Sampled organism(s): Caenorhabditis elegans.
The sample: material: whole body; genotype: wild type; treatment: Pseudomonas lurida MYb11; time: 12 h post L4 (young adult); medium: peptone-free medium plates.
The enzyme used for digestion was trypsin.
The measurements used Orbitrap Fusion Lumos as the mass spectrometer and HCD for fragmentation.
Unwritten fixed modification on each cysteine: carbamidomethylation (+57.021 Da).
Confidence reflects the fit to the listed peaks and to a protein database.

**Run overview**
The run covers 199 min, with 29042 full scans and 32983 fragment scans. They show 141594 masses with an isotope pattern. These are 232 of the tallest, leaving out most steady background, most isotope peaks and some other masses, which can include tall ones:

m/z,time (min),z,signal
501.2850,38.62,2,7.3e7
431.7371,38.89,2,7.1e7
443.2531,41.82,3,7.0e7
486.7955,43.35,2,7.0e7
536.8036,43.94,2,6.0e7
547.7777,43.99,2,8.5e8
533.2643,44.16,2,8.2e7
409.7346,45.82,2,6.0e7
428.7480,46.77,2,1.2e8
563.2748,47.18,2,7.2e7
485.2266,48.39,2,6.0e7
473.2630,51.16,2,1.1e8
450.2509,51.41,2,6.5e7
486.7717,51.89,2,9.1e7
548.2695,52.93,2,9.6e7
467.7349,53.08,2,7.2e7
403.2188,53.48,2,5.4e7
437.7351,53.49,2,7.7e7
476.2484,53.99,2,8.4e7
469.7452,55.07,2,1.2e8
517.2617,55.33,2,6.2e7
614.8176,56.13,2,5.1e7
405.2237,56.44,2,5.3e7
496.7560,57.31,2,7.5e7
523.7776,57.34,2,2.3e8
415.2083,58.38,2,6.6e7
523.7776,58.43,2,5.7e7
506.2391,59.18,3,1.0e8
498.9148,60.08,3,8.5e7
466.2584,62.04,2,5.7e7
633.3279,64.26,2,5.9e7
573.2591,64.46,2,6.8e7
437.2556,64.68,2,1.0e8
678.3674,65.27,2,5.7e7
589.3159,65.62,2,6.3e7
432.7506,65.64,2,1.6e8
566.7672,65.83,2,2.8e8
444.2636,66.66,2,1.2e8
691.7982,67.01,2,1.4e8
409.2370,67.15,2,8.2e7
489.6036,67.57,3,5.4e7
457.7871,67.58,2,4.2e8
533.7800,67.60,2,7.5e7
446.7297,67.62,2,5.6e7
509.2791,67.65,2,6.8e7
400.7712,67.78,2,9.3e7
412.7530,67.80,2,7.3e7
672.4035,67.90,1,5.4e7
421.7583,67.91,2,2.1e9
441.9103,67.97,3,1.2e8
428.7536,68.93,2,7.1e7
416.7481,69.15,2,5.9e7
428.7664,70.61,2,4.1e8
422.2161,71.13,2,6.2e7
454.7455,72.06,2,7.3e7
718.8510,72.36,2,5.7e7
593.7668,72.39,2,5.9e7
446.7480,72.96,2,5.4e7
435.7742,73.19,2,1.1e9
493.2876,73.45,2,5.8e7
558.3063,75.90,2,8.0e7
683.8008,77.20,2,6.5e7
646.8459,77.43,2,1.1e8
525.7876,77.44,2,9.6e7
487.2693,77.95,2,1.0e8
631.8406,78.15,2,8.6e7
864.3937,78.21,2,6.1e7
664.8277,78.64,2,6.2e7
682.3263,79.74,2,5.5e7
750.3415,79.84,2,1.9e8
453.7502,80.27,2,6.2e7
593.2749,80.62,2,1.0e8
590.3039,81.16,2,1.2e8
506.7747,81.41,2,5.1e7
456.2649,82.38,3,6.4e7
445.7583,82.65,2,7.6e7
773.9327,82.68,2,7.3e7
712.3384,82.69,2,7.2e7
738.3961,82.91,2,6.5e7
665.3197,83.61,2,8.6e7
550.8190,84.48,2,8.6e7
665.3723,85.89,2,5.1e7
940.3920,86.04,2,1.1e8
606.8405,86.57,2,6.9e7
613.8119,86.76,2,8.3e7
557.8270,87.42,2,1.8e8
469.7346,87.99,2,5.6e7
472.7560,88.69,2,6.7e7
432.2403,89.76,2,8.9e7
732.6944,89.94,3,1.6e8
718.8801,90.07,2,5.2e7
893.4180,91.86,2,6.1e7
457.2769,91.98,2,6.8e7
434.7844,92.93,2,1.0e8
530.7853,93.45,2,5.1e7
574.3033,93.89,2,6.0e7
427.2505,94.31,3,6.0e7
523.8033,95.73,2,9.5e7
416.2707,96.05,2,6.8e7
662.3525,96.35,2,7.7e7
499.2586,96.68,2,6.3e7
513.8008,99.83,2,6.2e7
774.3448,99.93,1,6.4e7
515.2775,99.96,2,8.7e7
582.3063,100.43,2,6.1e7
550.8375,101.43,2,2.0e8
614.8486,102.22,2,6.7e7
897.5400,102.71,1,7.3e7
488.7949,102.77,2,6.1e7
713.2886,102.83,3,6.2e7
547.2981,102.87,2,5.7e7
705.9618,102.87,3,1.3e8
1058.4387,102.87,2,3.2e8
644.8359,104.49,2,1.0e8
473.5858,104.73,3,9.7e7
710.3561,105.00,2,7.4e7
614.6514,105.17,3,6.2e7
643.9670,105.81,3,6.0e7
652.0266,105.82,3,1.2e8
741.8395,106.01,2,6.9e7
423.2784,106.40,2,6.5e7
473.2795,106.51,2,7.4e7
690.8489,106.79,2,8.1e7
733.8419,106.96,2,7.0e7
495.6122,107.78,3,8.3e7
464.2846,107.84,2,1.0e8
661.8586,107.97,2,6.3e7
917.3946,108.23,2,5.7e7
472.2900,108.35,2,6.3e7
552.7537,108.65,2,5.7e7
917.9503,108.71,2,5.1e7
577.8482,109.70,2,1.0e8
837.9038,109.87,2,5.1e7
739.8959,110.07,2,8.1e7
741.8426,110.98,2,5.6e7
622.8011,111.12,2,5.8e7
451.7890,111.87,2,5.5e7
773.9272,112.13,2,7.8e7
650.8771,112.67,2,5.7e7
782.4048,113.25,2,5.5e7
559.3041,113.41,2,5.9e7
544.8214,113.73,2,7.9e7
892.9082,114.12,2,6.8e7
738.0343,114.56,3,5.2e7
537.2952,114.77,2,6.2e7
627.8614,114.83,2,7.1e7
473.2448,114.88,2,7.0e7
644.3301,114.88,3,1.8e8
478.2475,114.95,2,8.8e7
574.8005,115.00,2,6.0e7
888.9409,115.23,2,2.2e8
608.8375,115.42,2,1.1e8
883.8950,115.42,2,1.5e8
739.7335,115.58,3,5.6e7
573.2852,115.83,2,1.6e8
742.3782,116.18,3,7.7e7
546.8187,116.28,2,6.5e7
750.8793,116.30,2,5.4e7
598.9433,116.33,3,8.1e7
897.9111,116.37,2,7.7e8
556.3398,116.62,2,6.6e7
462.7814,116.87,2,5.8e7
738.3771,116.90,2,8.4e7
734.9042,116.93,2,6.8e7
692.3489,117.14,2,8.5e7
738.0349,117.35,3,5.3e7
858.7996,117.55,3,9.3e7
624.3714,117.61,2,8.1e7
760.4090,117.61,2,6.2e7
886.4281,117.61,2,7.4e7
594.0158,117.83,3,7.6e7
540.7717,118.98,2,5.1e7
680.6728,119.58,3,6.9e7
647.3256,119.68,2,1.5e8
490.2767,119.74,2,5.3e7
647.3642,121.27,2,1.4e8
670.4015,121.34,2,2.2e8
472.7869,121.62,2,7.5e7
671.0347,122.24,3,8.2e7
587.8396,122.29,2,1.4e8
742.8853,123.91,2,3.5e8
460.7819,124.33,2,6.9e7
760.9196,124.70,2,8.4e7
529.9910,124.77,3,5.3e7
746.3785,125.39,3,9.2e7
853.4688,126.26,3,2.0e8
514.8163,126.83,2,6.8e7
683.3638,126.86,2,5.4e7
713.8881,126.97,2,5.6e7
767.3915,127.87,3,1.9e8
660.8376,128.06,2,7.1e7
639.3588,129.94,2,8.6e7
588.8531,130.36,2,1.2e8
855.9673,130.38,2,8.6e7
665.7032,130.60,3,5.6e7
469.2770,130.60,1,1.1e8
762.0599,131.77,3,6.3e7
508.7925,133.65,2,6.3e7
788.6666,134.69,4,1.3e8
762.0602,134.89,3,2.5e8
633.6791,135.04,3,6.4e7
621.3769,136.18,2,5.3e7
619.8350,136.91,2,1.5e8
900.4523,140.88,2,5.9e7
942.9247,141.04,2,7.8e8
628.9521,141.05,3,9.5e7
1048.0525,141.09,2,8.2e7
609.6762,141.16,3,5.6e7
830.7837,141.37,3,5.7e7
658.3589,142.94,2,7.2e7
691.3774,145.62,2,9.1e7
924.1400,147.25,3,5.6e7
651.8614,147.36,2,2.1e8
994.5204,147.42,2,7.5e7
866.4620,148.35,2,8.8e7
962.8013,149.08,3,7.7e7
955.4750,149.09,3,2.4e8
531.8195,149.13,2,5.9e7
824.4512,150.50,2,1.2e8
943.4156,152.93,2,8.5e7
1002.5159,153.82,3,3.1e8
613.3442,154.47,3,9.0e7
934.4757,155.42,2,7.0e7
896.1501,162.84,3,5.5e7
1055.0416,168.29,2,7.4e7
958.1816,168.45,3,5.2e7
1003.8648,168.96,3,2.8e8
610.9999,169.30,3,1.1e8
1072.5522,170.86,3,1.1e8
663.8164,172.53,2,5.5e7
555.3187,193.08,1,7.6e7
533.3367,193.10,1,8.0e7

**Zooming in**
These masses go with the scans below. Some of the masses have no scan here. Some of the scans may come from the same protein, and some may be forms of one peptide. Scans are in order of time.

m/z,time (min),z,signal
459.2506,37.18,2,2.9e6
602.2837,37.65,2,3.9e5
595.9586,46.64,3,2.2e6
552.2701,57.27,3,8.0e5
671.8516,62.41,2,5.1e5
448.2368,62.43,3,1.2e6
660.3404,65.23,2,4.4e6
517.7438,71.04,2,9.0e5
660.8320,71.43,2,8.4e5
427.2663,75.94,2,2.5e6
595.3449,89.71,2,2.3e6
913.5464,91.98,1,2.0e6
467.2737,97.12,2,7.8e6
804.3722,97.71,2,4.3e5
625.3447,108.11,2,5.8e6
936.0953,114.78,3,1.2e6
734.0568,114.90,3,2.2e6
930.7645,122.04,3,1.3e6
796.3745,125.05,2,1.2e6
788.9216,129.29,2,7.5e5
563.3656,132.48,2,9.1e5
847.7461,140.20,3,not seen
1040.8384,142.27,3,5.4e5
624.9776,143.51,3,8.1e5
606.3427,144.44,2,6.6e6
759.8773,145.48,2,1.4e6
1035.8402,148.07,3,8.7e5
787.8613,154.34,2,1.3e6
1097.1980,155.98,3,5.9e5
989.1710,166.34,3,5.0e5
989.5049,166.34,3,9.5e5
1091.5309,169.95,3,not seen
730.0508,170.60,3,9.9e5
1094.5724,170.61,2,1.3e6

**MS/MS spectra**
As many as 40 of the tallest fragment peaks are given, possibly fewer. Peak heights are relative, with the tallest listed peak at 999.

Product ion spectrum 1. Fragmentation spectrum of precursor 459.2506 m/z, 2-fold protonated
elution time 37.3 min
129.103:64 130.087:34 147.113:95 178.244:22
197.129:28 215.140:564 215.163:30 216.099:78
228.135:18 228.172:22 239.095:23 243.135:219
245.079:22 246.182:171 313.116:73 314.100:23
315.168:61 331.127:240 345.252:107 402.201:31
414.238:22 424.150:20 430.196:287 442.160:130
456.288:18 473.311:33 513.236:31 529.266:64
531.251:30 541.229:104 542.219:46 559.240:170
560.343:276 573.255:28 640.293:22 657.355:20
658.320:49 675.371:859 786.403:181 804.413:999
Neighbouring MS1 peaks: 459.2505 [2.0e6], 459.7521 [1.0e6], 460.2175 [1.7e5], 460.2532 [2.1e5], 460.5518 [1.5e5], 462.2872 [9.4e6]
Peak labels: y1+ +K (147.113) | y2+ +V (246.182) | y3+ +V (345.252) | y4+ +Q (473.311) | y5+ +S (560.343) | y6+ +D (675.371) | y7+ +E (804.413) | b2+ +IE (243.135) | b5+ +DSQ (573.255) | y1-H2O+ (129.103) | y1-NH3+ (130.087) | y2-H2O+ (228.172) | y4-NH3+ (456.288) | y6-H2O+ (657.355) | y7-H2O+ (786.403) | a2+ (215.140) | internal SQ (216.099) | internal QV (228.135) | internal ED (245.079) | internal DSQ-H2O (313.116) | internal SQV (315.168) | internal DSQ (331.127) | internal SQVV (414.238) | internal DSQV (430.196)
Candidate sequences:
- IEDSQVVK, confident

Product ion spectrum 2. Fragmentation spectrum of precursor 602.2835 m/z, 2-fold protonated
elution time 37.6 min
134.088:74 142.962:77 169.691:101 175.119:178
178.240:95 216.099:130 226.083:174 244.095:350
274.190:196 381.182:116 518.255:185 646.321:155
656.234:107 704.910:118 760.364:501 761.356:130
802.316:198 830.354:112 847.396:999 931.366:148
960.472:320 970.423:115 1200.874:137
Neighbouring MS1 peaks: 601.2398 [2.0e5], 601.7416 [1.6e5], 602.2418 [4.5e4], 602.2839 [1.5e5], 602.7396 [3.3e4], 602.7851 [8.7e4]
Peak labels: y1+ +R (175.119) | y2+ +V (274.190) | y4+ +DE (518.255) | y5+ +Q (646.321) | y6+ +N (760.364) | y7+ +S (847.396) | y8+ +L (960.472) | b2+ +EN (244.095) | b2-H2O+ (226.083) | a2+ (216.099)
Candidate sequences:
- ENLSNQDEVR, confident

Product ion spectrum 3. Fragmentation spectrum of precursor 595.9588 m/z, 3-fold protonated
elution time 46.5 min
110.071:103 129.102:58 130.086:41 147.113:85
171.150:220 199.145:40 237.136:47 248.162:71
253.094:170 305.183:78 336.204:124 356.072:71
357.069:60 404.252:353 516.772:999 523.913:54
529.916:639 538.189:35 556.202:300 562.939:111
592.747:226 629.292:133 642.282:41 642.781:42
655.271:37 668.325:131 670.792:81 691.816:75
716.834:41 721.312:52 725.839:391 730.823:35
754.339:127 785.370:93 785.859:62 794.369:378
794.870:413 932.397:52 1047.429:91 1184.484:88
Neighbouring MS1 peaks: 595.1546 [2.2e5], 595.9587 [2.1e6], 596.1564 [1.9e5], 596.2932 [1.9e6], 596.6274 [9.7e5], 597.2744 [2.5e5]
Peak labels: y1+ +K (147.113) | y2+ +T (248.162) | y3+ +G (305.183) | y4+ +V (404.252) | y9++ (516.772) | y12++ +TSD (668.325) | y13++ +D (725.839) | y14++ +H (794.369) | y14+++ (529.916) | y15+++ +V (562.939) | b2+ +VV (199.145) | b3+ +H (336.204) | b7+ (754.339) | b12++ (691.816) | y1-H2O+ (129.102) | y1-NH3+ (130.086) | y13-H2O++ (716.834) | y14-H2O++ (785.370) | y14-NH3++ (785.859) | a2+ (171.150) | internal VH (237.136) | internal HD (253.094) | imm(H) (110.071) | y14++ isotope (794.870)
Candidate sequences:
- VVHDTSDLRDEDVGTK, confident

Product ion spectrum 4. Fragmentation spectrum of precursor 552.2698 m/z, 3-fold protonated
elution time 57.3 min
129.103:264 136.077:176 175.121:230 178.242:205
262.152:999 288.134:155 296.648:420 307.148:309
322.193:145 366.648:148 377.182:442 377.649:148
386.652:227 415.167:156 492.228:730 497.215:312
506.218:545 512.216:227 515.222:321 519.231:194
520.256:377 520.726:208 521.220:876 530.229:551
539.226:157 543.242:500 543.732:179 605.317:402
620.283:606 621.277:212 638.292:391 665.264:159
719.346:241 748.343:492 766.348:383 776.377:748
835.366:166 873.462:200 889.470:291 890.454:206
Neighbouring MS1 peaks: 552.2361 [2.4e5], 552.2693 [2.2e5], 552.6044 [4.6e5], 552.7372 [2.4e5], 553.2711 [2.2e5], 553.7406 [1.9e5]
Peak labels: y2+ +CK (307.148) | y4+ +NA (492.228) | y5+ +I (605.317) | y6+ +N (719.346) | y7+ +G (776.377) | y8+ +I (889.470) | b5+ (539.226) | b6+ +V (638.292) | b7+ +Q (766.348) | y1-H2O+ (129.103) | b5-H2O+ (521.220) | b6-H2O+ (620.283) | b6-NH3+ (621.277) | b7-H2O+ (748.343)
Candidate sequences:
- ESGHQVQIGNINACK, confident

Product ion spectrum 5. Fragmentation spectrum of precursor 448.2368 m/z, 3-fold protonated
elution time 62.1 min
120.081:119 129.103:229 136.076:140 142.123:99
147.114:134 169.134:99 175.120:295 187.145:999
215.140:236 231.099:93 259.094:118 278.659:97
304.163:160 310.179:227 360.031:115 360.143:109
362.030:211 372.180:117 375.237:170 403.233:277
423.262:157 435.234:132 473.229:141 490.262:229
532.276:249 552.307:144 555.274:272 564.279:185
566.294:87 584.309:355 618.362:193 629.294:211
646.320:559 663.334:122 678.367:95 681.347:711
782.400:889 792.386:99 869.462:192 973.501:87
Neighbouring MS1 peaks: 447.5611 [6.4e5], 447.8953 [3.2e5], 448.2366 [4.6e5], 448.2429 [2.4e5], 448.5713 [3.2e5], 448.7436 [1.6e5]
Peak labels: y1+ +R (175.120) | y2+ +E (304.163) | y3+ +V (403.233) | y4+ +E (532.276) | y5+ +N (646.320) | y8+ +DVI (973.501) | b6+ (584.309) | y5-NH3+ (629.294) | b6-H2O+ (566.294)
Candidate sequences:
- GPSKDVINEVER, confident
Looks chimeric with: TIEESYKDSLR/3 at m/z 447.56, with b2+ (215.140) | y3+ (375.237) | b4+ (473.229) | y4+ (490.262) | y5+ (618.362)

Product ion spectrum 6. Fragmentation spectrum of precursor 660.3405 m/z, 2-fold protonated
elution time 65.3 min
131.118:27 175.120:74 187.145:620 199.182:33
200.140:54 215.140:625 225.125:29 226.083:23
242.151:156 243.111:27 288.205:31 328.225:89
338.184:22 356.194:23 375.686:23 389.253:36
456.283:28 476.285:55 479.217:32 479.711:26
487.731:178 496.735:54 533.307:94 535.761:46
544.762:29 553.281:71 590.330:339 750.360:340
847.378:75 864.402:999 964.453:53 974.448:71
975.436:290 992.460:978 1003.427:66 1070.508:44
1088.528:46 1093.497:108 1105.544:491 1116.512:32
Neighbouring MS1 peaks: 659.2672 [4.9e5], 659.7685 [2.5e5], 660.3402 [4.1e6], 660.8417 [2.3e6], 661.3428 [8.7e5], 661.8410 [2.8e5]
Peak labels: y1+ +R (175.120) | y2+ +I (288.205) | y3+ +T (389.253) | y4+ +S (476.285) | y5+ +G (533.307) | y6+ +G (590.330) | y7+ +C (750.360) | y7++ (375.686) | y8+ +N (864.402) | y9+ +Q (992.460) | y9++ (496.735) | y10+ +I (1105.544) | y10++ (553.281) | b2+ +TL (215.140) | b3+ +I (328.225) | b4+ +Q (456.283) | y8-NH3+ (847.378) | y9-H2O+ (974.448) | y9-NH3+ (975.436) | y9-H2O++ (487.731) | y10-NH3+ (1088.528) | y10-NH3++ (544.762) | a2+ (187.145) | internal IQ (242.151) | internal QN (243.111) | internal IQN (356.194)
Candidate sequences:
- TLIQNCGGSTIR, confident

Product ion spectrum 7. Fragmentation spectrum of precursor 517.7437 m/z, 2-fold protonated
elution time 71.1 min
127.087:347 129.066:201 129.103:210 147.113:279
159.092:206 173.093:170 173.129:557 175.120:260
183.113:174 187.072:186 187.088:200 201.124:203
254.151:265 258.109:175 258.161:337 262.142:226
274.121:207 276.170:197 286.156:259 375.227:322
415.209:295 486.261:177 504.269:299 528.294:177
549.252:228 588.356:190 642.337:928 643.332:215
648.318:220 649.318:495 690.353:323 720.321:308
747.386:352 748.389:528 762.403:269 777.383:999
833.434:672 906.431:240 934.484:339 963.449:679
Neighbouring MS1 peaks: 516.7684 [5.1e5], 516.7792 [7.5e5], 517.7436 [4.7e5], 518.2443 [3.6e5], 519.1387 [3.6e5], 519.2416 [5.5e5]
Peak labels: y1+ +K (147.113) | y2+ +D (262.142) | y3+ +L (375.227) | y4+ +E (504.269) | y5+ +W (690.353) | y6+ +S (777.383) | y7+ +E (906.431) | y8+ +G (963.449) | b2+ +AG (129.066) | b3+ +E (258.109) | y1-H2O+ (129.103) | y4-H2O+ (486.261) | imm(W) (159.092)
Candidate sequences:
- AGESWELDK, confident

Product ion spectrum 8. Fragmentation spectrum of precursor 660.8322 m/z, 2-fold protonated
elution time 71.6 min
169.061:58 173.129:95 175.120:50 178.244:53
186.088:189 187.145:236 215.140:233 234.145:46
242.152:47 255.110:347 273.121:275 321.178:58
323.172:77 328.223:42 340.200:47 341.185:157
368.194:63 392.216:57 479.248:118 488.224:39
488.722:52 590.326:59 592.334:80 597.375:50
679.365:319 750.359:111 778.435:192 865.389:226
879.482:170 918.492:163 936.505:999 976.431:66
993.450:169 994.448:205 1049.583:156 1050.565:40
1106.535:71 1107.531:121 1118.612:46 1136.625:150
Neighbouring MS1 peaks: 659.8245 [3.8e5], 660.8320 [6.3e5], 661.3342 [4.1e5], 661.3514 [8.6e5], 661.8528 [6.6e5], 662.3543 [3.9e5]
Relative to scan 6, this peptide measures about 0.98 Da heavier. Shared peaks include scan 6's b2+, b3+, y1+, y6+ and y7+. Shifted by that mass: that scan's y8+ to 865.389, y9+ to 993.450, y10+ to 1106.535.
Peak labels: y1+ +R (175.120) | y6+ (590.326) | y7+ +C (750.359) | y8+ +N[+0.9840] (865.389) | y9+ +Q (993.450) | y10+ +I (1106.535) | b2+ +TL (215.140) | b3+ +I (328.223) | y9-NH3+ (976.431) | y9-H2O++ (488.224) | a2+ (187.145) | y9+ isotope (994.448)
Candidate sequences:
- TLIQN[+0.9840]CGGSTIR, confident

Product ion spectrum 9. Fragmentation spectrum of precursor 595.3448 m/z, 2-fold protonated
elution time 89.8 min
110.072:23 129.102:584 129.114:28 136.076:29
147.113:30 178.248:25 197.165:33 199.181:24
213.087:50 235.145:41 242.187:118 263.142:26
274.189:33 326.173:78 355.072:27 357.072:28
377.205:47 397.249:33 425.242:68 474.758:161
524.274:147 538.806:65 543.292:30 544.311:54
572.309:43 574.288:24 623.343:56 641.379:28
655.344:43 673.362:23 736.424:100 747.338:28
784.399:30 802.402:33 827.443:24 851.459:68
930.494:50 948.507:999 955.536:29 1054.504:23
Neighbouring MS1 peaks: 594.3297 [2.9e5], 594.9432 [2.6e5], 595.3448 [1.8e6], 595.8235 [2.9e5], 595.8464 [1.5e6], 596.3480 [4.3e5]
Peak labels: y1+ +K (147.113) | y3+ +TE (377.205) | y4+ +F (524.274) | y5+ +V (623.343) | y6+ +L (736.424) | y7+ +D (851.459) | y8+ +P (948.507) | y8++ (474.758) | y9++ +K (538.806) | b2+ +LK (242.187) | y1-H2O+ (129.102) | y8-H2O+ (930.494) | internal PD (213.087) | internal PDL (326.173) | internal PDLV (425.242) | internal PDLVF (572.309) | internal PDLVFT (673.362)
Candidate sequences:
- LKPDLVFTEK, confident

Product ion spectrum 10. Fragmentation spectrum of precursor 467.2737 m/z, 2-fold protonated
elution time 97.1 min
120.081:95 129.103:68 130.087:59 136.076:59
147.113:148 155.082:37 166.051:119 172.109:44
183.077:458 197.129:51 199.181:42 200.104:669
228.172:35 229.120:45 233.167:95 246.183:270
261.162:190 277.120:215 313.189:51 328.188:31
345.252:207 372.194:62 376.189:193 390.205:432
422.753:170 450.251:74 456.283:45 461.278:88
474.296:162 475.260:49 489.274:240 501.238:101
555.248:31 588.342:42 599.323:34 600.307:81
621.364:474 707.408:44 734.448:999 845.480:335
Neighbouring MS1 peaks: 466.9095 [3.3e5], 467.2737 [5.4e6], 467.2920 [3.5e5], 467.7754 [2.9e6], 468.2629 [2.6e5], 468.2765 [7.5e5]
Peak labels: y1+ +K (147.113) | y2+ +V (246.183) | y3+ +V (345.252) | y4+ +E (474.296) | y5+ +F (621.364) | y6+ +L (734.448) | b2+ +AQ (200.104) | b3+ +L (313.189) | y1-H2O+ (129.103) | y1-NH3+ (130.087) | y2-H2O+ (228.172) | y4-H2O+ (456.283) | y7-NH3+ (845.480) | y7-H2O++ (422.753) | b2-NH3+ (183.077) | a2+ (172.109) | internal EV (229.120) | internal LF-CO (233.167) | internal LF (261.162) | internal FE (277.120) | internal EVV (328.188) | internal LFE-H2O (372.194) | internal FEV (376.189) | internal LFE (390.205) | internal FEVV (475.260) | internal LFEV (489.274) | imm(F) (120.081)
Candidate sequences:
- AQLFEVVK, confident

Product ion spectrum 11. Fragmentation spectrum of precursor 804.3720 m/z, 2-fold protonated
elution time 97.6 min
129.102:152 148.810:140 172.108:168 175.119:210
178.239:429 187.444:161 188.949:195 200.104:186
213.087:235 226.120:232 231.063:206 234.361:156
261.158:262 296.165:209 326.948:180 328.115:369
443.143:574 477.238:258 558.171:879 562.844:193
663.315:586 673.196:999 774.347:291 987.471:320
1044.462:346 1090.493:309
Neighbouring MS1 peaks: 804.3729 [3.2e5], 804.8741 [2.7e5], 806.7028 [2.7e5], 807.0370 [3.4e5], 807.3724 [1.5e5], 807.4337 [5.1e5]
Peak labels: y2+ +NK (261.158) | y4+ +SE (477.238) | y5+ +W (663.315) | b2+ +QA (200.104) | y1-H2O+ (129.102) | y6-NH3+ (774.347) | b3-NH3+ (296.165) | a2+ (172.108)
Candidate sequences:
- QALEDM[+15.9949]IQWSENK, fairly confident

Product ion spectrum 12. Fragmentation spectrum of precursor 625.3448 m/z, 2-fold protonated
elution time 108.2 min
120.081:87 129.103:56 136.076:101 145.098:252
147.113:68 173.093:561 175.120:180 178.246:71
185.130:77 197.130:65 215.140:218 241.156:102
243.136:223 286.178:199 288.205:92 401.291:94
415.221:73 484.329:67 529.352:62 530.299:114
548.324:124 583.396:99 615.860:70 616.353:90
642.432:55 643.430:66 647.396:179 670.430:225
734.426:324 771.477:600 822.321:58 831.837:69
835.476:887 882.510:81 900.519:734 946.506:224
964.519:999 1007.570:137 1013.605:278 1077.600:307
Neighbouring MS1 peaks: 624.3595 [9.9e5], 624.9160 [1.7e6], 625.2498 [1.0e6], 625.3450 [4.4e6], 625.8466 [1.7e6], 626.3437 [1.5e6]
Peak labels: y1+ +R (175.120) | y2+ +L (288.205) | y3+ +L (401.291) | y4+ +M[+15.9949] (548.324) | y5+ +V (647.396) | y6+ +S (734.426) | y7+ +T (835.476) | y8+ +E (964.519) | y9+ +I (1077.600) | b2+ +TA (173.093) | b3+ +I (286.178) | b4+ +E (415.221) | y4-CH4SO+ (484.329) | y5-CH4SO+ (583.396) | y6-CH4SO+ (670.430) | y7-CH4SO+ (771.477) | y8-CH4SO+ (900.519) | y8-H2O+ (946.506) | y9-CH4SO+ (1013.605) | y9-H2O++ (530.299) | a2+ (145.098) | internal AI (185.130) | internal IE-CO (215.140) | internal IE (243.136)
Candidate sequences:
- TAIETSVM[+15.9949]LLR, confident

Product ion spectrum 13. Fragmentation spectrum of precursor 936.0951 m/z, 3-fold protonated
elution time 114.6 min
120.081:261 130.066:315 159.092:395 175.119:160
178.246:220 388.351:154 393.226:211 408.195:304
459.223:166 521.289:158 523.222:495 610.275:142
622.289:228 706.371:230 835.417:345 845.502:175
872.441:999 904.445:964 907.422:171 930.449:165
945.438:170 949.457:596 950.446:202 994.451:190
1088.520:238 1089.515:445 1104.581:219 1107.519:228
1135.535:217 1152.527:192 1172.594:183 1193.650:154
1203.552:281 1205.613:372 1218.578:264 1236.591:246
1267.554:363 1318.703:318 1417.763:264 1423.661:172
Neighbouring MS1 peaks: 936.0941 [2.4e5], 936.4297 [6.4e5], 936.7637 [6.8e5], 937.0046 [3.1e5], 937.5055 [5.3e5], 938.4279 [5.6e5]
Peak labels: y3+ +M[+15.9949]NK (408.195) | y4+ +D (523.222) | y5+ +V (622.289) | y8+ +GDL (907.422) | y9+ +S (994.451) | y11+ +GT (1152.527) | y12+ +D (1267.554) | y14+ +GV (1423.661) | b4+ (393.226) | b5+ +Q (521.289) | b7+ +NA (706.371) | b8+ +E (835.417) | b9+ +N (949.457) | b10+ +W (1135.535) | b11+ +T (1236.591) | b18++ (950.446) | y4-CH4SO+ (459.223) | y12-CH4SO+ (1203.552) | b11-H2O+ (1218.578) | b11-NH3++ (610.275) | imm(F) (120.081) | imm(W) (159.092)
Candidate sequences:
- AIHAQNAENWTFGVDGTSGDLVDM[+15.9949]NK, confident

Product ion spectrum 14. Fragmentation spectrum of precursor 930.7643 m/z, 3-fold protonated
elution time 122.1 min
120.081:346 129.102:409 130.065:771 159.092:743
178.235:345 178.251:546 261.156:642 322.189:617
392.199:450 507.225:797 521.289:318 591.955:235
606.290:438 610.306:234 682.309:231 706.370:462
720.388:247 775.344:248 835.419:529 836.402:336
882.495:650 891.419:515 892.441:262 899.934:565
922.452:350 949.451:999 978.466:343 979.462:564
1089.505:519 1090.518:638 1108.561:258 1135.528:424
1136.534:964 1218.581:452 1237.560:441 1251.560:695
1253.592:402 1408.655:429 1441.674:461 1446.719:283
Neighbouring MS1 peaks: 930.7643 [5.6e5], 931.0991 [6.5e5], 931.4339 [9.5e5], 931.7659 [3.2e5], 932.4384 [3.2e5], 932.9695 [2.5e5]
Against scan 13, this peptide measures about 15.99 Da lighter. Shared peaks include scan 13's b5+, b7+, b8+, b9+ and b10+. Shifted by that mass: that scan's y3+ to 392.199, y4+ to 507.225, y5+ to 606.290, y8+ to 891.419, y9+ to 978.466.
Peak labels: y2+ +NK (261.156) | y3+ +M (392.199) | y4+ +D (507.225) | y5+ +V (606.290) | y8+ +GDL (891.419) | y9+ +S (978.466) | y11+ +GT (1136.534) | y12+ +D (1251.560) | b3+ +AIH (322.189) | b5+ +AQ (521.289) | b7+ +NA (706.370) | b8+ +E (835.419) | b9+ +N (949.451) | b10+ +W (1135.528) | y1-H2O+ (129.102) | b11-H2O+ (1218.581) | imm(F) (120.081) | imm(W) (159.092)
Candidate sequences:
- AIHAQNAENWTFGVDGTSGDLVDMNK, confident

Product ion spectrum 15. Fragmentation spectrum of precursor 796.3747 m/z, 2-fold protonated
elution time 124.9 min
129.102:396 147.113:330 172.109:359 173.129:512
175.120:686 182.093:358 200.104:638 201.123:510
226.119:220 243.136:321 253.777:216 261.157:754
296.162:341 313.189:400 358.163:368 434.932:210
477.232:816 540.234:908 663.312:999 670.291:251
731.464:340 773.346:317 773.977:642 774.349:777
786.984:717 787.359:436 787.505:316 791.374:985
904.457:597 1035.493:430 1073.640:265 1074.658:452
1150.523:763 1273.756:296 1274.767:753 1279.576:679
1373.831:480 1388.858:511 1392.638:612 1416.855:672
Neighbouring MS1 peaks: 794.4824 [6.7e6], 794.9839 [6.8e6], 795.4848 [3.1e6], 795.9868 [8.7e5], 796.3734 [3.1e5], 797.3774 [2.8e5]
Against scan 11, this peptide measures about 15.99 Da lighter. Shared peaks include that scan's b2+, y2+, y4+ and y5+.
Peak labels: y1+ +K (147.113) | y2+ +N (261.157) | y4+ +SE (477.232) | y5+ +W (663.312) | y6+ +Q (791.374) | y7+ +I (904.457) | y8+ +M (1035.493) | y9+ +D (1150.523) | y10+ +E (1279.576) | y11+ +L (1392.638) | b2+ +QA (200.104) | b3+ +L (313.189) | y1-H2O+ (129.102) | y6-NH3+ (774.349) | b2-H2O+ (182.093) | b3-NH3+ (296.162) | b5-NH3+ (540.234) | b6-H2O+ (670.291) | a2+ (172.109) | internal LE (243.136) | internal LED (358.163)
Candidate sequences:
- QALEDMIQWSENK, confident

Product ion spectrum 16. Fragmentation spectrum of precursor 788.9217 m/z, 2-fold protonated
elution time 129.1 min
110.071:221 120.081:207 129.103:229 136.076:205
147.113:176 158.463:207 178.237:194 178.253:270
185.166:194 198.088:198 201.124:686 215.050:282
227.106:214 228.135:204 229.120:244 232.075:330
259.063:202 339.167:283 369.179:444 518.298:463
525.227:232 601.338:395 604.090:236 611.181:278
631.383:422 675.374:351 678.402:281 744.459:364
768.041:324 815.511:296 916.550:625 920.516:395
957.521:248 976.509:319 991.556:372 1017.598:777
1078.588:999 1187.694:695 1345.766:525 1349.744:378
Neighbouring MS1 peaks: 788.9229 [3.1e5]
Peak labels: y1+ +K (147.113) | y5+ (518.298) | y6+ +L (631.383) | y7+ +L (744.459) | y8+ +A (815.511) | y9+ +T (916.550) | y10+ +T (1017.598) | y12+ +GL (1187.694) | y14+ +GT (1345.766) | b2+ +AC (232.075) | y1-H2O+ (129.103)
Candidate sequences:
- ACGTGLTTALLSNLGK, confident

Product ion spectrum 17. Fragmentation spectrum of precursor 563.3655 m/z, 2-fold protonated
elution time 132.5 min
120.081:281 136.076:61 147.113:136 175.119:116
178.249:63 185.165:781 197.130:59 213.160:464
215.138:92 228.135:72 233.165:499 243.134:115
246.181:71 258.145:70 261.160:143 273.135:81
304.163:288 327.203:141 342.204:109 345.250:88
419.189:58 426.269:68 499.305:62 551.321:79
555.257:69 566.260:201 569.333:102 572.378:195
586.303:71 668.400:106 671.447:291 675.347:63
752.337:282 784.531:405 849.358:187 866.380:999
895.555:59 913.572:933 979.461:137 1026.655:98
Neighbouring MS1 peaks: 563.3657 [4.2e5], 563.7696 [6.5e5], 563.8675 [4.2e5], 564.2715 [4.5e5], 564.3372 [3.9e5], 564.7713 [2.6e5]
Peak labels: y1+ +K (147.113) | y2+ +V (246.181) | y3+ +V (345.250) | y5+ +NI (572.378) | y6+ +V (671.447) | y7+ +L (784.531) | y8+ +E (913.572) | y9+ +L (1026.655) | b2+ +VL (213.160) | b3+ +E (342.204) | b6+ +LVN (668.400) | y8-H2O+ (895.555) | a2+ (185.165) | internal LE-CO (215.138) | internal NI (228.135) | internal LE (243.134) | internal LVN (327.203) | internal VNIV (426.269)
Candidate sequences:
- VLELVNIVVK, confident
Looks chimeric with: FLNWFDER/2 at m/z 563.77, with y1+ (175.119) | b2+ (261.160) | y2+ (304.163) | y3+ (419.189) | y4+ (566.260) | y5+ (752.337) | y6+ (866.380) | y7+ (979.461)

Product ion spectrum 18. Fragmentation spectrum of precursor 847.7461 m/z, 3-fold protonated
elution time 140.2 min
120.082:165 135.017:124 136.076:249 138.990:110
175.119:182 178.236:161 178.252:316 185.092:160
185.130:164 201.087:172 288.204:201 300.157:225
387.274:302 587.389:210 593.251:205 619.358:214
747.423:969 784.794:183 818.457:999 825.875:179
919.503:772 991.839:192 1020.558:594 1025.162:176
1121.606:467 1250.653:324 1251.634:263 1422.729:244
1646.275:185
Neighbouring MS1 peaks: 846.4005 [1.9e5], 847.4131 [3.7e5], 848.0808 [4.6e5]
Peak labels: y1+ +R (175.119) | y2+ +L (288.204) | y3+ +V (387.274) | y5+ +TV (587.389) | y6+ +C (747.423) | y7+ +A (818.457) | y8+ +T (919.503) | y9+ +T (1020.558) | y10+ +T (1121.606) | y11+ +E (1250.653) | y13+ +TA (1422.729) | b2+ +IA (185.130) | b3+ +D (300.157) | internal AE (201.087) | imm(Y) (136.076)
Candidate sequences:
- IADEYYTYVTAETTTACTVVLR at M+1, confident

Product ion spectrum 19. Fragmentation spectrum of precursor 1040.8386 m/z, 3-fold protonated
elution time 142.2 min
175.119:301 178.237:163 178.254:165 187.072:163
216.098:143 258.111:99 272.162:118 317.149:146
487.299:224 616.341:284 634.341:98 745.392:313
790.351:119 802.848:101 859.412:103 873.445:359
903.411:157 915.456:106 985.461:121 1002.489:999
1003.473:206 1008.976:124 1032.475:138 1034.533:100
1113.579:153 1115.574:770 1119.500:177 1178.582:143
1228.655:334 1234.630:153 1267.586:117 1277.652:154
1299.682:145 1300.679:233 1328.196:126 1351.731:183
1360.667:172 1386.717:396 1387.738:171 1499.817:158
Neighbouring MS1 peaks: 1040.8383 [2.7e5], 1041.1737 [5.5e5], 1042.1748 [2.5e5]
Peak labels: y1+ +R (175.119) | y4+ +QAI (487.299) | y5+ +E (616.341) | y6+ +E (745.392) | y7+ +Q (873.445) | y8+ +E (1002.489) | y9+ +L (1115.574) | y10+ +I (1228.655) | y11+ +A (1299.682) | y12+ +S (1386.717) | y13+ +I (1499.817) | b2+ +GE (187.072) | b18++ (1003.473) | y8-NH3+ (985.461) | b14-NH3++ (802.848) | internal SQ (216.098) | internal EQ (258.111) | internal ISA (272.162) | internal SQT (317.149)
Candidate sequences:
- GESQTSLEIM[+15.9949]REEDISAILEQEEQAIR, fairly confident

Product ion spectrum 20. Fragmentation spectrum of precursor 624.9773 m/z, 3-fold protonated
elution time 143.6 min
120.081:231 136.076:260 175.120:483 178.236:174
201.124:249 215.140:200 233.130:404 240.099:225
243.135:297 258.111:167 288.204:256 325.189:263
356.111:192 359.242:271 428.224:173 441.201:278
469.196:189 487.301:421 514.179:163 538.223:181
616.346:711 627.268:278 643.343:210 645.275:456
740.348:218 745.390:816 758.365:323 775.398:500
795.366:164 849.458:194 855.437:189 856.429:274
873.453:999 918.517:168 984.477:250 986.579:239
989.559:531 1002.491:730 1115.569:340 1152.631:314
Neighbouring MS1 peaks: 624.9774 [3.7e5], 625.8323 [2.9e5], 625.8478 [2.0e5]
Against scan 19, the neutral mass is about 1247.58 Da lighter. Recurring here: that scan's y1+, y4+, y5+, y6+, y7+, y8+ and y9+.
Peak labels: y1+ +R (175.120) | y2+ +I (288.204) | y3+ +A (359.242) | y4+ +Q (487.301) | y5+ +E (616.346) | y6+ +E (745.390) | y7+ +Q (873.453) | y8+ +E (1002.491) | y9+ +L (1115.569) | b6+ (645.275) | b7+ +I (758.365) | y7-H2O+ (855.437) | y7-NH3+ (856.429) | y7-H2O++ (428.224) | y8-H2O+ (984.477) | b3-H2O+ (356.111) | b4-H2O+ (469.196) | b6-H2O+ (627.268) | b7-H2O+ (740.348) | internal IS (201.124) | internal LE-CO (215.140) | internal EQ-H2O (240.099) | internal LE (243.135) | internal EQ (258.111)
Candidate sequences:
- EEDISAILEQEEQAIR, confident

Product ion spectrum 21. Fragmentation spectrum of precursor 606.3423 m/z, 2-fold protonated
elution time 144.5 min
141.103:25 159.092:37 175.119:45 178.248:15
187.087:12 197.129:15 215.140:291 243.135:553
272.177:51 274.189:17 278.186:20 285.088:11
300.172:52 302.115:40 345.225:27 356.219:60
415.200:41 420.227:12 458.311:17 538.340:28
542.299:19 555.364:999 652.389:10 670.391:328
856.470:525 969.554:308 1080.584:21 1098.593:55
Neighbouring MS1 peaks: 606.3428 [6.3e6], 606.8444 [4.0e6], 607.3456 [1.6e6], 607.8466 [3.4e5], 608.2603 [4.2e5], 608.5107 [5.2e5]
Peak labels: y1+ +R (175.119) | y2+ +V (274.189) | y3+ +A (345.225) | y4+ +L (458.311) | y5+ +P (555.364) | y5++ (278.186) | y6+ +D (670.391) | y7+ +W (856.470) | y8+ +I (969.554) | y9+ +E (1098.593) | b2+ +LE (243.135) | b3+ +I (356.219) | b4+ +W (542.299) | y5-NH3+ (538.340) | y7-NH3++ (420.227) | y9-H2O+ (1080.584) | a2+ (215.140) | internal IW-CO (272.177) | internal IW (300.172) | internal WD (302.115) | internal IWD (415.200) | imm(W) (159.092)
Candidate sequences:
- LEIWDPLAVR, confident

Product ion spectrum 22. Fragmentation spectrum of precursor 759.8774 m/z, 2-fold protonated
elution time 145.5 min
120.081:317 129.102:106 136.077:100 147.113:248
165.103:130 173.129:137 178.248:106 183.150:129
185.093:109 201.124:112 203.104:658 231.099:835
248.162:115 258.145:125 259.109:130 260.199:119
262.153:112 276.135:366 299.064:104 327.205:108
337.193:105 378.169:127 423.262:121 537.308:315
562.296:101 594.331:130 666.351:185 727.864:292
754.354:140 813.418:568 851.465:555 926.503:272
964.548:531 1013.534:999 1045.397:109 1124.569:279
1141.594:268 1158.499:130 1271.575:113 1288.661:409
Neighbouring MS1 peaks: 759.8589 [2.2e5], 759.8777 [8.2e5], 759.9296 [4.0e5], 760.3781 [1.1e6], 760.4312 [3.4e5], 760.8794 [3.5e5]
Peak labels: y1+ +K (147.113) | y2+ +L (260.199) | y3+ +Y (423.262) | y4+ +N (537.308) | y5+ +E (666.351) | y6+ +F (813.418) | y7+ +L (926.503) | y8+ +S (1013.534) | y9+ +Q (1141.594) | y10+ +F (1288.661) | b2+ +TE (231.099) | b3+ +F (378.169) | y1-H2O+ (129.102) | y9-NH3+ (1124.569) | y9-H2O++ (562.296) | a2+ (203.104) | internal SL-CO (173.129) | internal SL (201.124) | internal FQ (276.135) | imm(F) (120.081) | imm(Y) (136.077)
Candidate sequences:
- TEFQSLFENYLK, confident

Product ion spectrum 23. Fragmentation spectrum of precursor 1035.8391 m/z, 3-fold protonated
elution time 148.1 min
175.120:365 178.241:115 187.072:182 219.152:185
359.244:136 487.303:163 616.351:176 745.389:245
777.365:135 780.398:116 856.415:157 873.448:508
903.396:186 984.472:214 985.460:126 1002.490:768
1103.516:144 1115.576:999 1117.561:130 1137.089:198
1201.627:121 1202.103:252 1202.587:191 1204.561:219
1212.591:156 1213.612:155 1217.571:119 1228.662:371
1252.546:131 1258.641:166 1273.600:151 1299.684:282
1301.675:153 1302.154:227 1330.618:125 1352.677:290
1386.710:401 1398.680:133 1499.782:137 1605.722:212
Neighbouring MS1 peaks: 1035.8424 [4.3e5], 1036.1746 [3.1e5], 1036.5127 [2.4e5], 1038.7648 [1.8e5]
Peak labels: y1+ +R (175.120) | y3+ +AI (359.244) | y4+ +Q (487.303) | y5+ +E (616.351) | y6+ +E (745.389) | y7+ +Q (873.448) | y8+ +E (1002.490) | y9+ +L (1115.576) | y10+ +I (1228.662) | y11+ +A (1299.684) | y12+ +S (1386.710) | y13+ +I (1499.782) | y19++ (1137.089) | y20++ +E (1201.627) | y22++ +SL (1301.675) | b2+ +GE (187.072) | b14+ (1605.722) | y7-NH3+ (856.415) | y8-H2O+ (984.472) | y8-NH3+ (985.460)
Candidate sequences:
- GESQTSLEIMREEDISAILEQEEQAIR at M+1, confident

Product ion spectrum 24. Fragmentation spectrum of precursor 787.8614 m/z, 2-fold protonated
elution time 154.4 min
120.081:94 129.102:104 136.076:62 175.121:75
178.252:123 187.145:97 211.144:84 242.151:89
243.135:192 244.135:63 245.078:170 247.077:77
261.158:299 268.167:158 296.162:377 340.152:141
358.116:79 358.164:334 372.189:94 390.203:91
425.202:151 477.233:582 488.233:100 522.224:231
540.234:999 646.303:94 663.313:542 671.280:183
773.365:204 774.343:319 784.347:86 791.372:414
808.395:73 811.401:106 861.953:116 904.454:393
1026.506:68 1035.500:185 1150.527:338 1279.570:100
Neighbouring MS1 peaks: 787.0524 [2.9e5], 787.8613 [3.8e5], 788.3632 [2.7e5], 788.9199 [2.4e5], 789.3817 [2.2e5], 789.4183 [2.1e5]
Relative to scan 15, this peptide measures about 17.03 Da lighter. Shared peaks include scan 15's y2+, y4+, y5+, y6+, y7+, y8+, y9+ and y10+. Shifted by that mass: that scan's b3+ to 296.162.
Peak labels: y2+ +NK (261.158) | y3+ +E (390.203) | y4+ +S (477.233) | y5+ +W (663.313) | y6+ +Q (791.372) | y7+ +I (904.454) | y8+ +M (1035.500) | y9+ +D (1150.527) | y10+ +E (1279.570) | b3+ +[-17.0265]-QAL (296.162) | b4+ +E (425.202) | b5+ +D (540.234) | b6+ +M (671.280) | y1-H2O+ (129.102) | y3-H2O+ (372.189) | y6-H2O+ (773.365) | y6-NH3+ (774.343) | b5-H2O+ (522.224) | a3+ (268.167) | internal IQ (242.151) | internal LE (243.135) | internal ED (245.078) | internal DM (247.077) | internal LED-H2O (340.152) | internal LED (358.164)
Candidate sequences:
- [-17.0265]-QALEDMIQWSENK, confident

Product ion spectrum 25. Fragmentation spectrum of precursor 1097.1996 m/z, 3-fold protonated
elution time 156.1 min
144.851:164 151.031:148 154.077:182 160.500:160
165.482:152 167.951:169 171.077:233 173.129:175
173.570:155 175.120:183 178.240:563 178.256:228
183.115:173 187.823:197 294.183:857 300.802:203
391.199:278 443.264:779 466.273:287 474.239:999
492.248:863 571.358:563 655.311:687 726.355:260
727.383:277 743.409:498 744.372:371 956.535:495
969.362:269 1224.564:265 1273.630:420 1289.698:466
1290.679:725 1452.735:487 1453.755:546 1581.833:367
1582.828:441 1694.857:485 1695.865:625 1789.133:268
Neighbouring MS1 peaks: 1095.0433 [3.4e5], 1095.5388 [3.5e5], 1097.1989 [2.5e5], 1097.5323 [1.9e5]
Peak labels: y4+ (443.264) | y5+ +K (571.358) | y7+ +GD (743.409) | y9+ +NV (956.535) | y12+ +GLY (1289.698) | y13+ +Y (1452.735) | y15+ +LE (1694.857) | b7-NH3+ (744.372) | internal LYN (391.199) | y15+ isotope (1695.865)
Candidate sequences:
- QPLSTYAVENMDFVLEYGLYNVGDKPAQK, fairly confident

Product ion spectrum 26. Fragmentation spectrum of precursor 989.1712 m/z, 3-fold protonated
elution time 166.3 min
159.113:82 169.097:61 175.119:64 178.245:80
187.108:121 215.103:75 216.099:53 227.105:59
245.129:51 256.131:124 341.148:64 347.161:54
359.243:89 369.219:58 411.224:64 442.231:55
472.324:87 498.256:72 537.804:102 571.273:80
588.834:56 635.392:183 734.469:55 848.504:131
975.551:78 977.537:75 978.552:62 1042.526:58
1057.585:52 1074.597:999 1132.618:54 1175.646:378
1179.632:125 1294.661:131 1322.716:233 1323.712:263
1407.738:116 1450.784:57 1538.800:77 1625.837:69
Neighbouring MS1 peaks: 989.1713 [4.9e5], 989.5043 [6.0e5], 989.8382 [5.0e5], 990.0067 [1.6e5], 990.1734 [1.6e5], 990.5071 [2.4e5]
Peak labels: y1+ +R (175.119) | y3+ +AL (359.243) | y4+ +L (472.324) | y5+ +Y (635.392) | y6+ +V (734.469) | y7+ +N (848.504) | y8+ +E (977.537) | y9+ +P (1074.597) | y9++ (537.804) | y10+ +T (1175.646) | y11+ +F (1322.716) | y12+ +Q (1450.784) | b2+ +SV (187.108) | b5+ +SPA (442.231) | b10+ (1042.526) | y9-NH3+ (1057.585) | b2-H2O+ (169.097) | b3-H2O+ (256.131) | a2+ (159.113) | internal SQ (216.099) | internal PE (227.105) | internal PEN (341.148) | internal PAIE (411.224) | y11+ isotope (1323.712)
Candidate sequences:
- SVSPAIEMNLEGLSSQFTPENVYLALR, confident

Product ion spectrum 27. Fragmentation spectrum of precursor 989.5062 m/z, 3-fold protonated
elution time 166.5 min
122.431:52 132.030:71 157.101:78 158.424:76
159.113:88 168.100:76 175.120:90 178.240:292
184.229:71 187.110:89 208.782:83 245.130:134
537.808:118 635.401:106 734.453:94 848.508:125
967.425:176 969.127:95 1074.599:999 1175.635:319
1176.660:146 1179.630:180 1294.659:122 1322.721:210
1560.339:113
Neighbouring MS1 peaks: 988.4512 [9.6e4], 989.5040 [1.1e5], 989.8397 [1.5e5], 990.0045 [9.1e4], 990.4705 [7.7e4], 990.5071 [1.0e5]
Peak labels: y1+ +R (175.120) | y5+ (635.401) | y6+ +V (734.453) | y7+ +N (848.508) | y9+ +PE (1074.599) | y9++ (537.808) | y10+ +T (1175.635) | y11+ +F (1322.721) | b2+ +SV (187.110) | a2+ (159.113)
Candidate sequences:
- SVSPAIEMNLEGLSSQFTPENVYLALR at M+1, fairly confident

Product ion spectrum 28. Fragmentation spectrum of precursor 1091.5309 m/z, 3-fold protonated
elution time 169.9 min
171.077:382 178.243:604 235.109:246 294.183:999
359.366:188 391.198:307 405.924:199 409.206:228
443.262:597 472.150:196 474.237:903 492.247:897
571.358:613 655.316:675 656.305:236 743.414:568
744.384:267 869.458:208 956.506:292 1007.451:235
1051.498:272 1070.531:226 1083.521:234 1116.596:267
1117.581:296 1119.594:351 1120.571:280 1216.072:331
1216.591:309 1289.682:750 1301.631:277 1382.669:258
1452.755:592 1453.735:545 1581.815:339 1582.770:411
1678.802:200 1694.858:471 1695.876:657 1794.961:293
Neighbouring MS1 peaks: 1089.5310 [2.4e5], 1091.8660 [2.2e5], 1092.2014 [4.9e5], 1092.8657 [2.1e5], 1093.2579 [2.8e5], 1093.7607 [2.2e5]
Relative to scan 25, this peptide measures about 17.01 Da lighter. Recurring here: that scan's y4+, y5+, y7+, y12+, y13+ and y15+.
Peak labels: y4+ (443.262) | y5+ +K (571.358) | y7+ +GD (743.414) | y9+ +NV (956.506) | y10+ +Y (1119.594) | y12+ +GL (1289.682) | y13+ +Y (1452.755) | y14+ +E (1581.815) | y15+ +L (1694.858) | b4+ (409.206) | b4-H2O+ (391.198) | b5-H2O+ (492.247) | b6-H2O+ (655.316) | b6-NH3+ (656.305) | a3+ (294.183) | internal YA (235.109)
Candidate sequences:
- [-17.0265]-QPLSTYAVENMDFVLEYGLYNVGDKPAQK, fairly confident

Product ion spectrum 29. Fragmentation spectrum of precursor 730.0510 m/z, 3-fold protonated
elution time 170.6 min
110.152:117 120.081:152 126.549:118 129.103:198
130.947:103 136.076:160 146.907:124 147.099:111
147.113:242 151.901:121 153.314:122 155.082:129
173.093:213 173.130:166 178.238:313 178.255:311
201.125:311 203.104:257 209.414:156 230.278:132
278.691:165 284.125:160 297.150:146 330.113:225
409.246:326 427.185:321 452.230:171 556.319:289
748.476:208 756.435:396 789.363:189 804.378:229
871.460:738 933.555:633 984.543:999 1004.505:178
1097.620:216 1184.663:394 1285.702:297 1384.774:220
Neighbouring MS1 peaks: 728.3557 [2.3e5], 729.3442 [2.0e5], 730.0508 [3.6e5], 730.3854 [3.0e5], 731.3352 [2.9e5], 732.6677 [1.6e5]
Peak labels: y1+ +K (147.113) | y3+ +YV (409.246) | y4+ +F (556.319) | y6+ +SL (756.435) | y7+ +D (871.460) | y8+ +I (984.543) | y9+ +I (1097.620) | y10+ +S (1184.663) | y11+ +T (1285.702) | y12+ +V (1384.774) | b2+ +AT (173.093) | b8+ (804.378) | y1-H2O+ (129.103) | b2-H2O+ (155.082) | b3-H2O+ (284.125) | internal VT-CO (173.130) | internal VT (201.125) | imm(F) (120.081) | imm(Y) (136.076)
Candidate sequences:
- ATETSQSVVTSIIDSLFYVK, confident

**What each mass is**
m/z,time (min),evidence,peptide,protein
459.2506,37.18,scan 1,IEDSQVVK,cct-3
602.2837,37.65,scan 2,ENLSNQDEVR,DNA polymerase V (Q21210)
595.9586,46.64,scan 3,VVHDTSDLRDEDVGTK,cct-3
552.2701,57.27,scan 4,ESGHQVQIGNINACK,cct-3
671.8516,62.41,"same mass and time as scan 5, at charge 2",GPSKDVINEVER,cct-3
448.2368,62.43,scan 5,GPSKDVINEVER,cct-3
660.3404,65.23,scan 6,TLIQNCGGSTIR,cct-3
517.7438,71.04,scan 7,AGESWELDK,DNA polymerase V (Q21210)
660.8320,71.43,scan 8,TLIQN[+0.9840]CGGSTIR,cct-3
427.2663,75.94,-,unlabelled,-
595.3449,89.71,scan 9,LKPDLVFTEK,cct-3
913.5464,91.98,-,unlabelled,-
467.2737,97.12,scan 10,AQLFEVVK,cct-3
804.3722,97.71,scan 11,QALEDM[+15.9949]IQWSENK,cct-3
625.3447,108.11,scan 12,TAIETSVM[+15.9949]LLR,cct-3
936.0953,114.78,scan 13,AIHAQNAENWTFGVDGTSGDLVDM[+15.9949]NK,cct-3
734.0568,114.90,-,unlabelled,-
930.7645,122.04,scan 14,AIHAQNAENWTFGVDGTSGDLVDMNK,cct-3
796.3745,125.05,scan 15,QALEDMIQWSENK,cct-3
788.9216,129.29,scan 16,ACGTGLTTALLSNLGK,DNA polymerase V (Q21210)
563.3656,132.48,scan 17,VLELVNIVVK,DNA polymerase V (Q21210)
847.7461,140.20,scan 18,IADEYYTYVTAETTTACTVVLR at M+1,cct-3
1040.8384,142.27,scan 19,GESQTSLEIM[+15.9949]REEDISAILEQEEQAIR,cct-3
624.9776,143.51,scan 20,EEDISAILEQEEQAIR,cct-3
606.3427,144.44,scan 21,LEIWDPLAVR,cct-3
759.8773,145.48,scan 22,TEFQSLFENYLK,DNA polymerase V (Q21210)
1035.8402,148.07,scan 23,GESQTSLEIMREEDISAILEQEEQAIR at M+1,cct-3
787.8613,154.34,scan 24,[-17.0265]-QALEDMIQWSENK,cct-3
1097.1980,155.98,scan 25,QPLSTYAVENMDFVLEYGLYNVGDKPAQK,trap-2
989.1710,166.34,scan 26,SVSPAIEMNLEGLSSQFTPENVYLALR,DNA polymerase V (Q21210)
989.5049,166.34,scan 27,SVSPAIEMNLEGLSSQFTPENVYLALR at M+1,DNA polymerase V (Q21210)
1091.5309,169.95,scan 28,[-17.0265]-QPLSTYAVENMDFVLEYGLYNVGDKPAQK,trap-2
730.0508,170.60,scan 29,ATETSQSVVTSIIDSLFYVK,DNA polymerase V (Q21210)
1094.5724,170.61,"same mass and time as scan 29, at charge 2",ATETSQSVVTSIIDSLFYVK,DNA polymerase V (Q21210)

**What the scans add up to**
- Scans 1, 3, 4, 5, 6, 8, 9, 10, 11, 12, 13, 14, 15, 18, 19, 20, 21, 23 and 24: 14 peptides of T-complex protein 1 subunit gamma (cct-3, Q9N4J8). These scans cover residues 19-33, 130-142, 212-219, 253-279, 288-297, 334-391, 452-463, 470-505 and 511-521 of its 543 residues.
- Scans 2, 7, 16, 17, 22, 26, 27 and 29: 7 peptides of DNA polymerase V (CELE_K04C2.2, Q21210). These scans cover residues 76-84, 166-192, 358-373, 382-391, 417-436, 742-751 and 809-820 of its 990 residues.